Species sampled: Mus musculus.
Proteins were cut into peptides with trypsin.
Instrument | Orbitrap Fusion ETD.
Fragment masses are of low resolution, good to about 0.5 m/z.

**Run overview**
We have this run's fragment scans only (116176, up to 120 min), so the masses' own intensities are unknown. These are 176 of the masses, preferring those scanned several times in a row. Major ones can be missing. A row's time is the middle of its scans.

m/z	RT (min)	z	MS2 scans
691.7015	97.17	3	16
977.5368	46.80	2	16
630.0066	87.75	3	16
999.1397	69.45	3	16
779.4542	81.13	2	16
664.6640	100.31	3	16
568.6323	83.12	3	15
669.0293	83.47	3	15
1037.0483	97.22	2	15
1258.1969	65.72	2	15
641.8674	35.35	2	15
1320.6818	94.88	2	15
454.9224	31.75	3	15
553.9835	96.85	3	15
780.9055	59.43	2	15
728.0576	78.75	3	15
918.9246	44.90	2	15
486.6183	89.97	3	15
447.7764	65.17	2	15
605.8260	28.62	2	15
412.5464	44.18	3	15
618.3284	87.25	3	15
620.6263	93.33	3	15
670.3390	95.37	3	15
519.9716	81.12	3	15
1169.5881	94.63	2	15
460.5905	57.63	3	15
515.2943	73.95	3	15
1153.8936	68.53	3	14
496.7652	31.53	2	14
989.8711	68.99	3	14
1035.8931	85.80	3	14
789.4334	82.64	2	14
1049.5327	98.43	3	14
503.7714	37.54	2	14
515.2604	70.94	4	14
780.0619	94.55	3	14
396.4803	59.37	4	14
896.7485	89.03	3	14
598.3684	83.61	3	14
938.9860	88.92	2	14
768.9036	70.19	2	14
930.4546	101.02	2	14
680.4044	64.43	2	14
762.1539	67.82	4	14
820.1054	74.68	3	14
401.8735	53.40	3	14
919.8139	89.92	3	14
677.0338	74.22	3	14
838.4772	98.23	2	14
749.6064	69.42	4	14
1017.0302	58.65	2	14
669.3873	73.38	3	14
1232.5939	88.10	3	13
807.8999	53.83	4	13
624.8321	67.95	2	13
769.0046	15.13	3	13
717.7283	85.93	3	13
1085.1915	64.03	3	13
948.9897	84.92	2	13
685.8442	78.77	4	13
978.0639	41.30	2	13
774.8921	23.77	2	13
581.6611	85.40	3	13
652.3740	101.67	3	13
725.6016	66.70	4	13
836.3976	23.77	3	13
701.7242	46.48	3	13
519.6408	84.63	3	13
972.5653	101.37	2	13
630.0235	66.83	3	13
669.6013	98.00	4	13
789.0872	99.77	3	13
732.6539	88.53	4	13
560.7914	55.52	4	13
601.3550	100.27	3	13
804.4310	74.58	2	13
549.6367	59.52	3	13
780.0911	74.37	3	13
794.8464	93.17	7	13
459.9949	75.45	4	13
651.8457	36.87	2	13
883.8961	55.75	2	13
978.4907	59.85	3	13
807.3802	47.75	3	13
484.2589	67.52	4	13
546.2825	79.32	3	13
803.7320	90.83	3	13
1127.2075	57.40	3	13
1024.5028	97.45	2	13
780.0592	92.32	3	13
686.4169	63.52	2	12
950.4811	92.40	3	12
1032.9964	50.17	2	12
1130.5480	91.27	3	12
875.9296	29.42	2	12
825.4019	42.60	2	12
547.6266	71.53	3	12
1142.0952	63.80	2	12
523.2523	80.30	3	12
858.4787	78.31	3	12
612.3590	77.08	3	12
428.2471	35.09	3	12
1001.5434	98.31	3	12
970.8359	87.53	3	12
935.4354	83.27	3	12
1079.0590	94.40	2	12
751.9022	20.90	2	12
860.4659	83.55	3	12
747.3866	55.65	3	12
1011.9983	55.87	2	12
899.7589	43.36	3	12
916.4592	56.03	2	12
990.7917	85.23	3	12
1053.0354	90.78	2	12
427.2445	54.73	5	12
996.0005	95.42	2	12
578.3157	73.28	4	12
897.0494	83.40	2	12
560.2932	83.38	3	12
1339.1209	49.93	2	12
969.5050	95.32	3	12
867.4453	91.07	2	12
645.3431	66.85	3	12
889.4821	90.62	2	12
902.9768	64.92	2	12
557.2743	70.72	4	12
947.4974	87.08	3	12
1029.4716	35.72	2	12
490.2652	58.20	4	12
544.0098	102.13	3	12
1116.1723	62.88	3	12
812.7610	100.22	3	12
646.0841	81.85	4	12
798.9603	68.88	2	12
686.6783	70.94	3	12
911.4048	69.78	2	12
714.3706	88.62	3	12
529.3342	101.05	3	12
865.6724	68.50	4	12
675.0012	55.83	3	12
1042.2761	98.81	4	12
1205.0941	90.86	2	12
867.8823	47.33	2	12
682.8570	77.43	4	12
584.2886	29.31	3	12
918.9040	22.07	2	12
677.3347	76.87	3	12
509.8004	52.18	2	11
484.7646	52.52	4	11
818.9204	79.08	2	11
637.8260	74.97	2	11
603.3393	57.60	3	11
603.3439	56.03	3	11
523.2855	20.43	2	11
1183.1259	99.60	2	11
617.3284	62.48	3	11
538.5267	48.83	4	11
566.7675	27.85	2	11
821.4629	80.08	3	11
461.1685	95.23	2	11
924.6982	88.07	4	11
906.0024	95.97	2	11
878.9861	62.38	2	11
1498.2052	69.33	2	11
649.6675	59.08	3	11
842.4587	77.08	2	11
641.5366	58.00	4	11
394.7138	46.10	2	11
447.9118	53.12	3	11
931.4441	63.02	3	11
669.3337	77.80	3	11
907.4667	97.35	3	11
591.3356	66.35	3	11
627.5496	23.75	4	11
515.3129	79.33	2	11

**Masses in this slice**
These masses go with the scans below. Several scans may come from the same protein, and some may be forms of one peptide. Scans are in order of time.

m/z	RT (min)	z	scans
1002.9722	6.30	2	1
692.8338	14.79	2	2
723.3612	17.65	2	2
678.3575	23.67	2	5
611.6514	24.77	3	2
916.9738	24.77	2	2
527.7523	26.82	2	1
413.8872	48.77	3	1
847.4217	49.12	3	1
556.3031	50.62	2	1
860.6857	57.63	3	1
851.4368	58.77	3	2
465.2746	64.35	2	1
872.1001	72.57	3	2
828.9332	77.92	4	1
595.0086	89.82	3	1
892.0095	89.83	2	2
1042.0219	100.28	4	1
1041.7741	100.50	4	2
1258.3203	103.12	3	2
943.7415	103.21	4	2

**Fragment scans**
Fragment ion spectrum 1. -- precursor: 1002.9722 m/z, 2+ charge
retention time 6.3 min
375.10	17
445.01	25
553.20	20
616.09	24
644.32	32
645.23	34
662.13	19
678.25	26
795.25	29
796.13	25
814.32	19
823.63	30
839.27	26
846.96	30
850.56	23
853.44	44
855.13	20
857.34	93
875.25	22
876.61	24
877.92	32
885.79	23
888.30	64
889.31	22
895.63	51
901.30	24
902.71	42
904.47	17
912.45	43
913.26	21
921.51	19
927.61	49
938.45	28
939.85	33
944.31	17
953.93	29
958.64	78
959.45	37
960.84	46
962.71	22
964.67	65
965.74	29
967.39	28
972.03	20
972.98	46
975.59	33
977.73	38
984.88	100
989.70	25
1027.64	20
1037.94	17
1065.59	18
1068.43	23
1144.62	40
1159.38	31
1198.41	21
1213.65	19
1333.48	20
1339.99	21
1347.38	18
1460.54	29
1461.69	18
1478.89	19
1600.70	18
Rank 1: TDAQKTESPAEGKEQEEK
Confidence: 99%
Competing matches: nothing close
Fragment annotation: b6 645.23, y5 662.13, y15-H2O(2+) 850.56, b9 958.64, b9+i 959.45, y10 1144.62, b12-NH3 1198.41, y11-H2O 1213.65, b15 1600.70

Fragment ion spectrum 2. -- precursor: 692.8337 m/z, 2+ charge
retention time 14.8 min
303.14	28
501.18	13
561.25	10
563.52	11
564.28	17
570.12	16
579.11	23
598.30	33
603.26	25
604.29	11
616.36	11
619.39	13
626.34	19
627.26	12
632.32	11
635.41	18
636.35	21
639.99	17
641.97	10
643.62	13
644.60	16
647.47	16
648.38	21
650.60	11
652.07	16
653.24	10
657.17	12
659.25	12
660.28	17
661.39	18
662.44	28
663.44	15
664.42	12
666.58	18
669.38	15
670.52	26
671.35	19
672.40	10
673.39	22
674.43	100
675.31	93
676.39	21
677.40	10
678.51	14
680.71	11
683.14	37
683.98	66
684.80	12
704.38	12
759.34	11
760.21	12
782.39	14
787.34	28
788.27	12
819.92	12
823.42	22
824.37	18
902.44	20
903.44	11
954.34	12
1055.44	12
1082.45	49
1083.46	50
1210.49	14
Rank 1: YYRDLAGNEQR
Confidence: 99%
Competing matches: nothing close
Fragment annotation: y2 303.14, b4 598.30, y5 603.26, y5+i 604.29, y6 674.43, parent-H2O(2+) 683.98, b6 782.39, y7 787.34, y7+i 788.27, y8 902.44, y8+i 903.44, b9 1082.45, b10 1210.49

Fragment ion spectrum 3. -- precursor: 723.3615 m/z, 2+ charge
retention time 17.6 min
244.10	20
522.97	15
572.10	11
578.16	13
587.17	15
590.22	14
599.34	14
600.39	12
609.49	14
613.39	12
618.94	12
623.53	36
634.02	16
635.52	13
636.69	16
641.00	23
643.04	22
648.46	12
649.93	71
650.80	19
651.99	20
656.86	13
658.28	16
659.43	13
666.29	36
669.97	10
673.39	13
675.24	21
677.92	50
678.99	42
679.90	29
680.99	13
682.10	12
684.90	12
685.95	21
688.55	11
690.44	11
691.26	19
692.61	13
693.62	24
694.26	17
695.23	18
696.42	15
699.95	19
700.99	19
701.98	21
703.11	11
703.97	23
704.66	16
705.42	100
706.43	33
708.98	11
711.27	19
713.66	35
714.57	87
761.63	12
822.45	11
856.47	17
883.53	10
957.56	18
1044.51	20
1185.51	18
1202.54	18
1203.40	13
Rank 1: [Acetyl]-TEESTKENLGAPK
Confidence: 99%
Competing matches: nothing close
Fragment annotation: y2 244.10, y10(2+) 522.97, b5-H2O 572.10, b5 590.22, y6 599.34, y12(2+) 651.99, parent-H2O(2+) 714.57, y8 856.47, y9 957.56, y10 1044.51, b11-NH3 1185.51, b11 1202.54, b11+i 1203.40

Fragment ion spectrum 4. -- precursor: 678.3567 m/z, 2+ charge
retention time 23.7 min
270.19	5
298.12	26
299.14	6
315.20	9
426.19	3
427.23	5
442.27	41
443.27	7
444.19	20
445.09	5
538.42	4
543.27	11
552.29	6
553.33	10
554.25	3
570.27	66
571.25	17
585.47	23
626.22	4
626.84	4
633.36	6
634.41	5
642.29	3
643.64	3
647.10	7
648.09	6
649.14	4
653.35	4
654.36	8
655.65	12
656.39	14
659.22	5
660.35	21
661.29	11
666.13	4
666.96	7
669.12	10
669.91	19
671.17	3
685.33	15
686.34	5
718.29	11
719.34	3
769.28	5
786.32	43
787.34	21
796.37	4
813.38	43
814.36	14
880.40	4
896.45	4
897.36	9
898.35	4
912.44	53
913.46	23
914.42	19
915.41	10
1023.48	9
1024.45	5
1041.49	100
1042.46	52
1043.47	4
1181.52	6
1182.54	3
Rank 1: WKEVQDQPGLR
Confidence: 99%
Competing matches: nothing close
Fragment annotation: y2-H2O 270.19, b2-NH3 298.12, b2 315.20, b3-H2O 426.19, b3-NH3 427.23, y4 442.27, y4+i 443.27, b3 444.19, b3+i 445.09, b4 543.27, y5-H2O 552.29, y5-NH3 553.33, y5-NH3+i 554.25, y5 570.27, y5+i 571.25, y10(2+) 585.47, b5-H2O 653.35, b5-NH3 654.36, parent-H2O(2+) 669.12, b5 671.17, y6 685.33, y6+i 686.34, b6-NH3 769.28, b6 786.32, b6+i 787.34, y7-NH3 796.37, y7 813.38, y7+i 814.36, b7-H2O 896.45, b7-NH3 897.36, b7-NH3+i 898.35, y8 912.44, y8+i 913.46, b7 914.42, b7+i 915.41, y9-H2O 1023.48, y9 1041.49, y9+i 1042.46, b10 1181.52, b10+i 1182.54

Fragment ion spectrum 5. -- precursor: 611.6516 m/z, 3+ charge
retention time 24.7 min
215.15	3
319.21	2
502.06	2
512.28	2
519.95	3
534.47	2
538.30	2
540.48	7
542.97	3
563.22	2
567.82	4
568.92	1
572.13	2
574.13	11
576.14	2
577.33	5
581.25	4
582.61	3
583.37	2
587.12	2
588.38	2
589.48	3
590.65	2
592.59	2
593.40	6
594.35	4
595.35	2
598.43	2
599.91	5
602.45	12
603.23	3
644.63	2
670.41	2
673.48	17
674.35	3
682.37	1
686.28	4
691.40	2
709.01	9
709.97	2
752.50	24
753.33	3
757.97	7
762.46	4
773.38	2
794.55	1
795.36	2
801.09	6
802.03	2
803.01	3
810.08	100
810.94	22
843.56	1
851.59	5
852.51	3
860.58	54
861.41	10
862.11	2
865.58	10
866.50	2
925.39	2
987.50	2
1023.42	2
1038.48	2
Rank 1: ITDSAGHILYAKEDATK
Confidence: 99%
Competing matches: nothing close
Fragment annotation: b2 215.15, y9(2+) 519.95, y16(3+) 574.13, y12(2+) 673.48, y13(2+) 709.01, y14(2+) 752.50, b14(2+) 757.97, y7 762.46, y15(2+) 810.08, y16(2+) 860.58, y9 1038.48

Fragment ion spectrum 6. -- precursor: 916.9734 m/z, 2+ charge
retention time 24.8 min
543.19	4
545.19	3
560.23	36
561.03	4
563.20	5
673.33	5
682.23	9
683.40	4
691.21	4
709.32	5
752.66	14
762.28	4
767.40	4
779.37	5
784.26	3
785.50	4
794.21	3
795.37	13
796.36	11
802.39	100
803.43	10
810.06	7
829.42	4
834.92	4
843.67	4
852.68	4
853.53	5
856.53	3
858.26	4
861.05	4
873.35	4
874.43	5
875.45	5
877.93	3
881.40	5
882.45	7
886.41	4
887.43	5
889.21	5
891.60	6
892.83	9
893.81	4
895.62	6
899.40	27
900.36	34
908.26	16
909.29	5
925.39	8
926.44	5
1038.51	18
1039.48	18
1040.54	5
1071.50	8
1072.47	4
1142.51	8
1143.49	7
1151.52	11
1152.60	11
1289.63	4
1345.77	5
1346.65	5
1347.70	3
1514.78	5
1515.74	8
The same neutral mass as scan 5, at another charge and at about the same time. Recurring here: that scan's y7, y9 and y14(2+).
Rank 1: ITDSAGHILYAKEDATK
Confidence: 99%
Competing matches: nothing close
Fragment annotation: y5 563.20, b7 682.23, b7+i 683.40, y6 691.21, y14(2+) 752.66, y7 762.28, b8 795.37, y8 925.39, y8+i 926.44, y9 1038.51, b10 1071.50, b10+i 1072.47, b11 1142.51, b11+i 1143.49, y10 1151.52, y12 1345.77, y12+i 1346.65, b14 1514.78

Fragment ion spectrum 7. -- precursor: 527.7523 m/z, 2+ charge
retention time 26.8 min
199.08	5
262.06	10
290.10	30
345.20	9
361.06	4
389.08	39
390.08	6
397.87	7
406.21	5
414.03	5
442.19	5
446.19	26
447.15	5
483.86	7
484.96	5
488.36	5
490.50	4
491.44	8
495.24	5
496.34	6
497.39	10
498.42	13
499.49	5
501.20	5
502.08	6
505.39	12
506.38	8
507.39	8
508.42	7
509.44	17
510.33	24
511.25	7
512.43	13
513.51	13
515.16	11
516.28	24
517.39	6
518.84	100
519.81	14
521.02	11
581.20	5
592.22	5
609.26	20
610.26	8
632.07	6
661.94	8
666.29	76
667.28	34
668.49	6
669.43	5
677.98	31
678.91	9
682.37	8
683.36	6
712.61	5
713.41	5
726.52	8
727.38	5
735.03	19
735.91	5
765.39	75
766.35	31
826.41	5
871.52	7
Rank 1: C[Carbamidomethyl]EVGYTGLR
Confidence: 99%
Competing matches: nothing close
Fragment annotation: a2 262.06, b2 290.10, y3 345.20, a3 361.06, b3 389.08, b3+i 390.08, y4 446.19, y4+i 447.15, parent-H2O(2+) 518.84, a5 581.20, y5 609.26, y5+i 610.26, y6 666.29, y6+i 667.28, y7 765.39, y7+i 766.35

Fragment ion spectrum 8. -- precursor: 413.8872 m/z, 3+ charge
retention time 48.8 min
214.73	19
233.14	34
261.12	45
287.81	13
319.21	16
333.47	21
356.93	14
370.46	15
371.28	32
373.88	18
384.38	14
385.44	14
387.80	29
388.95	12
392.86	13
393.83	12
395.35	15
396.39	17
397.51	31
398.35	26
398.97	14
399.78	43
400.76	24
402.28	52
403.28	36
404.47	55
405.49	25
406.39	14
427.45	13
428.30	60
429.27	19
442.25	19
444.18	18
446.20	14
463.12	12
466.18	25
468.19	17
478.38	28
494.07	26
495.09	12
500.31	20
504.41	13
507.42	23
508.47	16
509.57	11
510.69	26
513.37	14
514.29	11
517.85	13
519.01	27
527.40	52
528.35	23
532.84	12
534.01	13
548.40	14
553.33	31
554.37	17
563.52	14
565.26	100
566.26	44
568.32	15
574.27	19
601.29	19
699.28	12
Rank 1: GQFLQLSQYR
Confidence: 95%
Competing matches: nothing close
Fragment annotation: b5(2+) 287.81, b7(2+) 387.80, y6(2+) 397.51, b4-H2O 428.30, b4-H2O+i 429.27, b4 446.20, y3 466.18, y4 553.33, b5 574.27

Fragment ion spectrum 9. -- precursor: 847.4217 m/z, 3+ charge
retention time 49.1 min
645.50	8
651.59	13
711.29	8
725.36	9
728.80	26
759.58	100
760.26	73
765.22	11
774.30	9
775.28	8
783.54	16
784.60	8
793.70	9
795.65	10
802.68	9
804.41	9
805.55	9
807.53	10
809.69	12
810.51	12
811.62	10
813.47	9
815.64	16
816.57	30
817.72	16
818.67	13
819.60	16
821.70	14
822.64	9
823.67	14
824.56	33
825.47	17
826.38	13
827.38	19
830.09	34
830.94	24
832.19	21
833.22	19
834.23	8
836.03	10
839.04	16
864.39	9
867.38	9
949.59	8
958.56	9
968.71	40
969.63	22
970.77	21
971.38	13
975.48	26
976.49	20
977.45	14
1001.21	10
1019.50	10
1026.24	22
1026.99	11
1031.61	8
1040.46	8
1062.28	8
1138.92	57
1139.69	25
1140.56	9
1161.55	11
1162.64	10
Rank 1: TYPKDPYQEEKWPQGFGQLTK
Confidence: 90%
Competing matches: nothing close
Fragment annotation: y11(2+) 645.50, y19(3+) 759.58, b12(2+) 783.54, b13(2+) 832.19, y16(2+) 968.71, y9 975.48, y9+i 976.49, y19(2+) 1138.92, y10 1161.55

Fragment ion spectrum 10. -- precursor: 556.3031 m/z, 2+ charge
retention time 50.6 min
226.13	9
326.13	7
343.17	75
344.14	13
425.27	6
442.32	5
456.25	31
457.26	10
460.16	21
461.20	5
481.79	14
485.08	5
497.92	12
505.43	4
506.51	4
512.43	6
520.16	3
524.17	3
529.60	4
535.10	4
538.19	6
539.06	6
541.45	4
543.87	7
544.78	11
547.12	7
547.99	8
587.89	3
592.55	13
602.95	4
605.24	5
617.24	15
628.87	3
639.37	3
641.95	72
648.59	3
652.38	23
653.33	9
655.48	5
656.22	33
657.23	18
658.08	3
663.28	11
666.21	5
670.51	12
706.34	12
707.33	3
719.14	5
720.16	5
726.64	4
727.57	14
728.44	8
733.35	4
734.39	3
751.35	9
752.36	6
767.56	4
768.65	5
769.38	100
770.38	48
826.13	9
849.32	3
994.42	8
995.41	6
Rank 1: VTSGDPVLPQV
Confidence: 99%
Competing matches: nothing close
Fragment annotation: y3-NH3 326.13, y3 343.17, y4 456.25, y4+i 457.26, b5 460.16, b5+i 461.20, y6 652.38, y6+i 653.33, b7 656.22, b7+i 657.23, b8-H2O 751.35, b8-H2O+i 752.36, b8 769.38, b8+i 770.38

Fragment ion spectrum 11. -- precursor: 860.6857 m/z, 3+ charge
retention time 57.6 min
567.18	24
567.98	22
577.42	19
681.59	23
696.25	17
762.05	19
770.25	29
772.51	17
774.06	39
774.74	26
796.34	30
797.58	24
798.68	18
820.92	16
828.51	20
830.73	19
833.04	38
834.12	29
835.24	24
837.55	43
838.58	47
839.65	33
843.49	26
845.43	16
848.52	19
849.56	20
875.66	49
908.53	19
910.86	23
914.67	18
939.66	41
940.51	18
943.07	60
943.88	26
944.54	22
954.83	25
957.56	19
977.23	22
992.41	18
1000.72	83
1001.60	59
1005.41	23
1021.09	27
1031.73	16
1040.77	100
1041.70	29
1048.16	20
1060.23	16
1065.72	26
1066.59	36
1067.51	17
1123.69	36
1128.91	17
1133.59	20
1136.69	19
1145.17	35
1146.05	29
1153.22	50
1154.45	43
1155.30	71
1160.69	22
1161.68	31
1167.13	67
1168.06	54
Rank 1: C[Carbamidomethyl]SSDMDGYC[Carbamidomethyl]LHGQC[Carbamidomethyl]IYLVDMR
Confidence: 90%
Competing matches: nothing close
Fragment annotation: b6 or y11(2+) 696.25, y6 796.34, y13(2+) 833.04, y14(2+) 914.67, y15(2+) 943.07, y16(2+) 1000.72, y18(2+) 1123.69, y19(2+) 1167.13

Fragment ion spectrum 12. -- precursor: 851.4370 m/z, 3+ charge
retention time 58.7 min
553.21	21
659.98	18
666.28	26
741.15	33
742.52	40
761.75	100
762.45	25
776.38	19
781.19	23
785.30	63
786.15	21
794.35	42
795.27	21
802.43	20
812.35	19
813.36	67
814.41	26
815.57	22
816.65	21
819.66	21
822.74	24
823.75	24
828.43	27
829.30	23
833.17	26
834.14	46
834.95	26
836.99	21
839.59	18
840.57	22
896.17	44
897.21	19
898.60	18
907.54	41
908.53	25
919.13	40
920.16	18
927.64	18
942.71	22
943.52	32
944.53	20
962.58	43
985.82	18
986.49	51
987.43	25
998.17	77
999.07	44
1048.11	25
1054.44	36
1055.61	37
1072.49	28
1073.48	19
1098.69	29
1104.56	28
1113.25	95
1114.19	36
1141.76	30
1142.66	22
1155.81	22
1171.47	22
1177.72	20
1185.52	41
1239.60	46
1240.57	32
Rank 1: DLVPSRC[Carbamidomethyl]DELKGQFLQLSQYR
Confidence: 99%
Competing matches: nothing close
Fragment annotation: y4 553.21, y5 666.28, y12(2+) 741.15, y18(3+) 742.52, y6-H2O 776.38, y6 794.35, y6+i 795.27, y20(3+) 813.36, b7 828.43, y7 907.54, y7+i 908.53, y8 1054.44, b9 1072.49, b9+i 1073.48, y18(2+) 1113.25, b10 1185.52, y10 1239.60, y10+i 1240.57

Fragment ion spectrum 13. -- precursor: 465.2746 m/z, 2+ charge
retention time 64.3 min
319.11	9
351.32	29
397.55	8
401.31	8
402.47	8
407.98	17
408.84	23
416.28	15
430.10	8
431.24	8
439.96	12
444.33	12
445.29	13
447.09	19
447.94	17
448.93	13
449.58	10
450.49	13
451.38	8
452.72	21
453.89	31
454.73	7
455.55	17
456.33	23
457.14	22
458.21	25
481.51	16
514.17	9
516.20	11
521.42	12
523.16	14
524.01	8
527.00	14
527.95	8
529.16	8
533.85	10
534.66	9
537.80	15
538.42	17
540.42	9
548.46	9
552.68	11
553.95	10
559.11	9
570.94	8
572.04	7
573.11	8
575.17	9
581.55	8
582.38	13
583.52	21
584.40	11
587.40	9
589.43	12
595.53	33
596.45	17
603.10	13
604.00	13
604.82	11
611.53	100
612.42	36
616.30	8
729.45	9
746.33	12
Rank 1: unknown

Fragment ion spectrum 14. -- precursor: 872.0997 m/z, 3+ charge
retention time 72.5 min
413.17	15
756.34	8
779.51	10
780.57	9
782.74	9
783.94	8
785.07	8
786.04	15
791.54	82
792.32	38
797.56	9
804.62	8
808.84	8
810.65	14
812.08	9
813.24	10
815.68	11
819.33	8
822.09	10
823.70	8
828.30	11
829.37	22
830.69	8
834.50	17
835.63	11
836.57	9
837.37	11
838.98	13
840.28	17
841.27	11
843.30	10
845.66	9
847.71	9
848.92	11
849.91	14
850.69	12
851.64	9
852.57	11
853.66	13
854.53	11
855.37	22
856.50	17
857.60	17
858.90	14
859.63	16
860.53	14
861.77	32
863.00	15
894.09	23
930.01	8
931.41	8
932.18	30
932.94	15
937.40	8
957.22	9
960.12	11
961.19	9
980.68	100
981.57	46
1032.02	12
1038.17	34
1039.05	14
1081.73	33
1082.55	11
Rank 1: C[Pyro-carbamidomethyl]VPLSDPDSNFQGLQAHLLQHVR
Confidence: 35%
Competing matches: nothing close
Fragment annotation: y21(3+) 791.54, y16(2+) 932.18, b9-NH3 937.40, y17(2+) 980.68, y18(2+) 1038.17, y19(2+) 1081.73

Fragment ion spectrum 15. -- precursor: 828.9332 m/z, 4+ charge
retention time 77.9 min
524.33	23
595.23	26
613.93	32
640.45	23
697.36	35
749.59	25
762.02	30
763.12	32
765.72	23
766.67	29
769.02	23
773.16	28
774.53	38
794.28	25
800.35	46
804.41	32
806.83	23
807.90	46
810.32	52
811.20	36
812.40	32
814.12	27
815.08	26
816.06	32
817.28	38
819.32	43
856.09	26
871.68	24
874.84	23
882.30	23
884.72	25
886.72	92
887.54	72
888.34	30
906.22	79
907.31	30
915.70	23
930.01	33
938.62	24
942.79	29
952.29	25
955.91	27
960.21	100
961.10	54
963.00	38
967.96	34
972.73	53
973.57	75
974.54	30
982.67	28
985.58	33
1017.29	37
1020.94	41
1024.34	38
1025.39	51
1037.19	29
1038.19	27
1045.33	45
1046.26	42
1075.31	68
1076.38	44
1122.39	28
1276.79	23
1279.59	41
Rank 1: IPEALAGPPNDFGLFLSDDDPKKGIWLEAGK isolated at M+2
Confidence: 85%
Competing matches: nothing close
Fragment annotation: b6 595.23, y17(3+) or b13(2+) 640.45, y7 816.06, y16(2+) 886.72, y25(3+) 906.22, b10 or y17(2+) 960.21, b19(2+) 985.58, y19(2+) 1045.33, b11 1075.31, b11+i 1076.38, b13 1279.59

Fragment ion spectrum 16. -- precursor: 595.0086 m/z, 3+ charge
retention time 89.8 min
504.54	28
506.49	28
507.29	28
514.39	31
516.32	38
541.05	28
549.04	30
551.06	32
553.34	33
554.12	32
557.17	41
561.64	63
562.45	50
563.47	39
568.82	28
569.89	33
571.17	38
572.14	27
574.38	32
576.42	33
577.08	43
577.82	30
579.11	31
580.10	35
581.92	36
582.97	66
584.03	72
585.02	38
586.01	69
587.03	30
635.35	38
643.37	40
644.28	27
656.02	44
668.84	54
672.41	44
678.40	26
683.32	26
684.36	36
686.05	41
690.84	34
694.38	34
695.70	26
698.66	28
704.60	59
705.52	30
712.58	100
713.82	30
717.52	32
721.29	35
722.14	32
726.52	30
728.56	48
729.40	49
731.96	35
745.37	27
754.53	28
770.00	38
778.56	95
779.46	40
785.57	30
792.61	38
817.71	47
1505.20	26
Rank 1: VTVPESSLITLETAPLL
Confidence: 60%
Competing matches: nothing close
Fragment annotation: y5 or b10(2+) 514.39, b11(2+) 571.17, b12(2+) 635.35, y6 643.37, b13(2+) 686.05, b14(2+) 721.29, b15(2+) 770.00

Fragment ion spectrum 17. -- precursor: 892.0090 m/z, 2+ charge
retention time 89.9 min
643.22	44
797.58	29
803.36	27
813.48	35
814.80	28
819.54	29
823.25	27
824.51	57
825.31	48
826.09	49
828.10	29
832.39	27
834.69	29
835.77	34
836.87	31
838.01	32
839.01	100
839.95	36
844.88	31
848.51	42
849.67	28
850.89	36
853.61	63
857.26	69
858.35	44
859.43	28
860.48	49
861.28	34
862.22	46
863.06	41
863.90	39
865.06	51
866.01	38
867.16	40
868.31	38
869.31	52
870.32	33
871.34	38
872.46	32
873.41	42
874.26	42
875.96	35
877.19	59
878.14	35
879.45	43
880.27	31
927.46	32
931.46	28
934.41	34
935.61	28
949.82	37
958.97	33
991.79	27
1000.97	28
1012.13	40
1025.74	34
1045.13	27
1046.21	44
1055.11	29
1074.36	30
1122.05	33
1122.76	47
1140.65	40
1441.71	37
Rank 1: VTVPESSLITLETAPLL
Confidence: 90%
Competing matches: nothing close
Fragment annotation: y6 643.22, y8 857.26, y8+i 858.35, b11 1140.65, b14 1441.71

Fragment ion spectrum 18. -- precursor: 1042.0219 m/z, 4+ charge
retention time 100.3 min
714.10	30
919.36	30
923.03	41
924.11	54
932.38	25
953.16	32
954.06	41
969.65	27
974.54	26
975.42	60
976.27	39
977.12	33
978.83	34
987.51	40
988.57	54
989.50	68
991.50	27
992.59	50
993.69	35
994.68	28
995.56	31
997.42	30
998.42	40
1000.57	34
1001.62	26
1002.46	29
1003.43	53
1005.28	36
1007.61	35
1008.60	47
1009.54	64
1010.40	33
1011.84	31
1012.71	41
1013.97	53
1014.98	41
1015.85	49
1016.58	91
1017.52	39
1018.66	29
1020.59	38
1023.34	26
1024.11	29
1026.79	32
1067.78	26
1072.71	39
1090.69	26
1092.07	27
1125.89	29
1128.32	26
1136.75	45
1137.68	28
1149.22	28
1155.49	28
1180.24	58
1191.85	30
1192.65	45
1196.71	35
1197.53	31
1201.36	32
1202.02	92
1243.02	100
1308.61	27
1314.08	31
Rank 1: QNLLQAAGNVGQASGELLQQIGESDTDPHFQDVLMQLAK isolated at M+1
Confidence: 50%
Competing matches: QNLLQAAGNVGQASGELLQ[Deamidated]QIGESDTDPHFQDVLMQLAK 10%; QNLLQAAGNVGQASGELLQQ[Deamidated]IGESDTDPHFQDVLMQLAK 10%
Fragment annotation (best match): y12(2+) 714.10, y24(3+) 919.36, b10-H2O 991.50, b10 1009.54, b10+i 1010.40, b21(2+) 1067.78, y19(2+) 1072.71, y20(2+) 1136.75, y10 1192.65, y23(2+) 1314.08

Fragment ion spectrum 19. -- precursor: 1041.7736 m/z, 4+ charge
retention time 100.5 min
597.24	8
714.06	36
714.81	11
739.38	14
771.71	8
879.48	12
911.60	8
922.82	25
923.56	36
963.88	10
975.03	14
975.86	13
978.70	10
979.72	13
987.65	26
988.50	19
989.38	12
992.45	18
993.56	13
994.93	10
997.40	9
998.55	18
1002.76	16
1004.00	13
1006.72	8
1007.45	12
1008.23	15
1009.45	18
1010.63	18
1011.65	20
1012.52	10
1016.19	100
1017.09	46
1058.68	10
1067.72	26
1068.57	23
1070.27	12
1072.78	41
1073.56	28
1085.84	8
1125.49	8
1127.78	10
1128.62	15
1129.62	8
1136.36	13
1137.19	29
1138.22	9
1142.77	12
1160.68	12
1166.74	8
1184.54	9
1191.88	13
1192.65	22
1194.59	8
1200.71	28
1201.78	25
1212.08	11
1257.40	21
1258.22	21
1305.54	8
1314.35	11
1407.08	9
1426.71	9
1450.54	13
Rank 1: QNLLQAAGNVGQASGELLQQIGESDTDPHFQDVLMQLAK
Confidence: 90%
Competing matches: nothing close
Fragment annotation: b5 597.24, y12(2+) 714.06, b7 739.38, y17(2+) 987.65, b10 1009.45, y18(2+) 1016.19, b21(2+) 1067.72, y19(2+) 1072.78, y10 1192.65, b12 1194.59, y21(2+) 1200.71, y22(2+) 1257.40, y23-NH3(2+) 1305.54, y25(2+) 1407.08, y12 1426.71, y26(2+) 1450.54

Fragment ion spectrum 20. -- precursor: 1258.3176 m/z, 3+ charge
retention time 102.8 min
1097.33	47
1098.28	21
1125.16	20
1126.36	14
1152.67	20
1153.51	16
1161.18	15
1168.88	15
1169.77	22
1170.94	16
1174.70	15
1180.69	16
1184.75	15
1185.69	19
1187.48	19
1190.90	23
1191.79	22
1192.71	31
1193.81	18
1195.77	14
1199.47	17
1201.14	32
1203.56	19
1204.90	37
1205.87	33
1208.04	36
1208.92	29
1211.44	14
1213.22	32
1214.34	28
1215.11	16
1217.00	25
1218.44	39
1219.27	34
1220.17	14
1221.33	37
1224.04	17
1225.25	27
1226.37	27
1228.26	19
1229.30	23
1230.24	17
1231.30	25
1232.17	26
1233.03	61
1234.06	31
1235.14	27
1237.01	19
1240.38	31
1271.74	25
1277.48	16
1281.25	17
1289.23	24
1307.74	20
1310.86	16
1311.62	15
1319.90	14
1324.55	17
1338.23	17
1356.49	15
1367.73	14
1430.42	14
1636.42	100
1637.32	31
Rank 1: ISTSLPVLDLIDAIQPGSINYDLLKTEN[Deamidated]LDDEEK
Confidence: 25%
Competing matches: ISTSLPVLDLIDAIQPGSIN[Deamidated]YDLLKTENLDDEEK 10%; ISTSLPVLDLIDAIQ[Deamidated]PGSINYDLLKTENLDDEEK 5%
The doubt is over which residue is modified.
Fragment annotation (best match): y19(2+) or b21-H2O(2+) 1097.33, b11 1152.67, b11+i 1153.51, y21(2+) 1218.44, y10 1221.33, y24(2+) 1367.73, y29(2+) 1636.42

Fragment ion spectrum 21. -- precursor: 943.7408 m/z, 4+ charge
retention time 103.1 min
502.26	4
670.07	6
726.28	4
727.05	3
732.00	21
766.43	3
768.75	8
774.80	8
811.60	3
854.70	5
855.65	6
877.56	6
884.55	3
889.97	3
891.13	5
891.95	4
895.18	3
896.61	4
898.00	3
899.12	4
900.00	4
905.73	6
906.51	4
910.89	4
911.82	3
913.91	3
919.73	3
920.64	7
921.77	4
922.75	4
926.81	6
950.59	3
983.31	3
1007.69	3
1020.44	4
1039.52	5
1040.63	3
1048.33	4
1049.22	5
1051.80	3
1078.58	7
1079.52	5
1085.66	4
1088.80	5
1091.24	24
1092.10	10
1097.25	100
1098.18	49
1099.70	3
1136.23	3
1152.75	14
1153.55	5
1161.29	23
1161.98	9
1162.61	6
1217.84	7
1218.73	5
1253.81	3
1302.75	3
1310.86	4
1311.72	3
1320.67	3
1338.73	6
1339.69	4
Rank 1: ISTSLPVLDLIDAIQPGSINYDLLKTENLDDEEK
Confidence: 90%
Competing matches: nothing close
Fragment annotation: y19(3+) 732.00, b8 811.60, y29(3+) 1091.24, y19(2+) 1097.25, b11 1152.75, y20(2+) 1161.29, b13 1338.73, b13+i 1339.69

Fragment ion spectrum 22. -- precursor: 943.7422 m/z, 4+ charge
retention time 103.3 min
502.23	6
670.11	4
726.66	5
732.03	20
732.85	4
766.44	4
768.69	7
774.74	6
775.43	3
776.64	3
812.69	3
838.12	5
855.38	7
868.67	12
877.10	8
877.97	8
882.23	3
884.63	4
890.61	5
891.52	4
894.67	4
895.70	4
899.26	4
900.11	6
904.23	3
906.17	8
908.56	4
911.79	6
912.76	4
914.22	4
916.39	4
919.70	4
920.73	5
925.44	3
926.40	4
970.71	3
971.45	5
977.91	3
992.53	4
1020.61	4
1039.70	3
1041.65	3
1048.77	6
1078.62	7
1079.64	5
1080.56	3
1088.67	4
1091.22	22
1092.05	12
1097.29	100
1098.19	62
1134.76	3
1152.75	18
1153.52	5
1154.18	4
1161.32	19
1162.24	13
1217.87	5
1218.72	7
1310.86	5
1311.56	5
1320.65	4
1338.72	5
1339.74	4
The same precursor as scan 21 and at about the same time. The peaks in common include scan 21's b11, b13, y19(3+), y20(2+) and y29(3+).
Rank 1: ISTSLPVLDLIDAIQPGSINYDLLKTENLDDEEK
Confidence: 90%
Competing matches: nothing close
Fragment annotation: y19(3+) 732.03, y24-H2O(3+) or y24-NH3(3+) 906.17, b9 926.40, y29(3+) 1091.22, y19(2+) or b21-H2O(2+) 1097.29, b11 1152.75, y20(2+) 1161.32, b13 1338.72, b13+i 1339.74

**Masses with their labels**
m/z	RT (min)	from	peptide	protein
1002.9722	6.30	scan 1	TDAQKTESPAEGKEQEEK	Matr3
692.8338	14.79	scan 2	YYRDLAGNEQR	P2rx4
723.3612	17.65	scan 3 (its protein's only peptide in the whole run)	[Acetyl]-TEESTKENLGAPK	Tmem100 (rests on one peptide)
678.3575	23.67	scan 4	WKEVQDQPGLR	H6pd
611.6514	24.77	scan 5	ITDSAGHILYAKEDATK	Tmed10
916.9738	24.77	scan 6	ITDSAGHILYAKEDATK	Tmed10
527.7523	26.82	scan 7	C[Carbamidomethyl]EVGYTGLR	Ereg
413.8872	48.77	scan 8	GQFLQLSQYR	H6pd
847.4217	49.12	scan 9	TYPKDPYQEEKWPQGFGQLTK	Acp2
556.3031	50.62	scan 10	VTSGDPVLPQV	Ereg
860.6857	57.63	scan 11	C[Carbamidomethyl]SSDMDGYC[Carbamidomethyl]LHGQC[Carbamidomethyl]IYLVDMR	Ereg
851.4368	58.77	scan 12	DLVPSRC[Carbamidomethyl]DELKGQFLQLSQYR	H6pd
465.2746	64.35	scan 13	unassigned	-
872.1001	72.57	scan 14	C[Pyro-carbamidomethyl]VPLSDPDSNFQGLQAHLLQHVR (only a guess)	H6pd, if the peptide is right
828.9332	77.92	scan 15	IPEALAGPPNDFGLFLSDDDPKKGIWLEAGK isolated at M+2	Tln1
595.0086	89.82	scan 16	VTVPESSLITLETAPLL (uncertain)	Tmem115, if the peptide is right
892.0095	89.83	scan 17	VTVPESSLITLETAPLL	Tmem115
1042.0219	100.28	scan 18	QNLLQAAGNVGQASGELLQQIGESDTDPHFQDVLMQLAK isolated at M+1 (uncertain)	Tln1, if the peptide is right
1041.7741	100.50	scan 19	QNLLQAAGNVGQASGELLQQIGESDTDPHFQDVLMQLAK	Tln1
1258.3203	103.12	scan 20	ISTSLPVLDLIDAIQPGSINYDLLKTEN[Deamidated]LDDEEK (only a guess)	Lcp1, if the peptide is right
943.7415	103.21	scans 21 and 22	ISTSLPVLDLIDAIQPGSINYDLLKTENLDDEEK	Lcp1

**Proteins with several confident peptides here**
- Scans 4, 8 and 12: 3 peptides of GDH/6PGL endoplasmic bifunctional protein (H6pd, Q8CFX1). These scans cover residues 86-106 and 425-435 of its 789 residues. Scan 14 may belong here too.
- Scans 7, 10 and 11: 3 peptides of Proepiregulin (Ereg, Q61521). These scans cover residues 61-81, 87-95 and 152-162 of its 162 residues.
- Scans 15 and 19: 2 peptides of Talin-1 (Tln1, P26039). These scans cover residues 36-66 and 635-673 of its 2541 residues. Scan 18 may belong here too.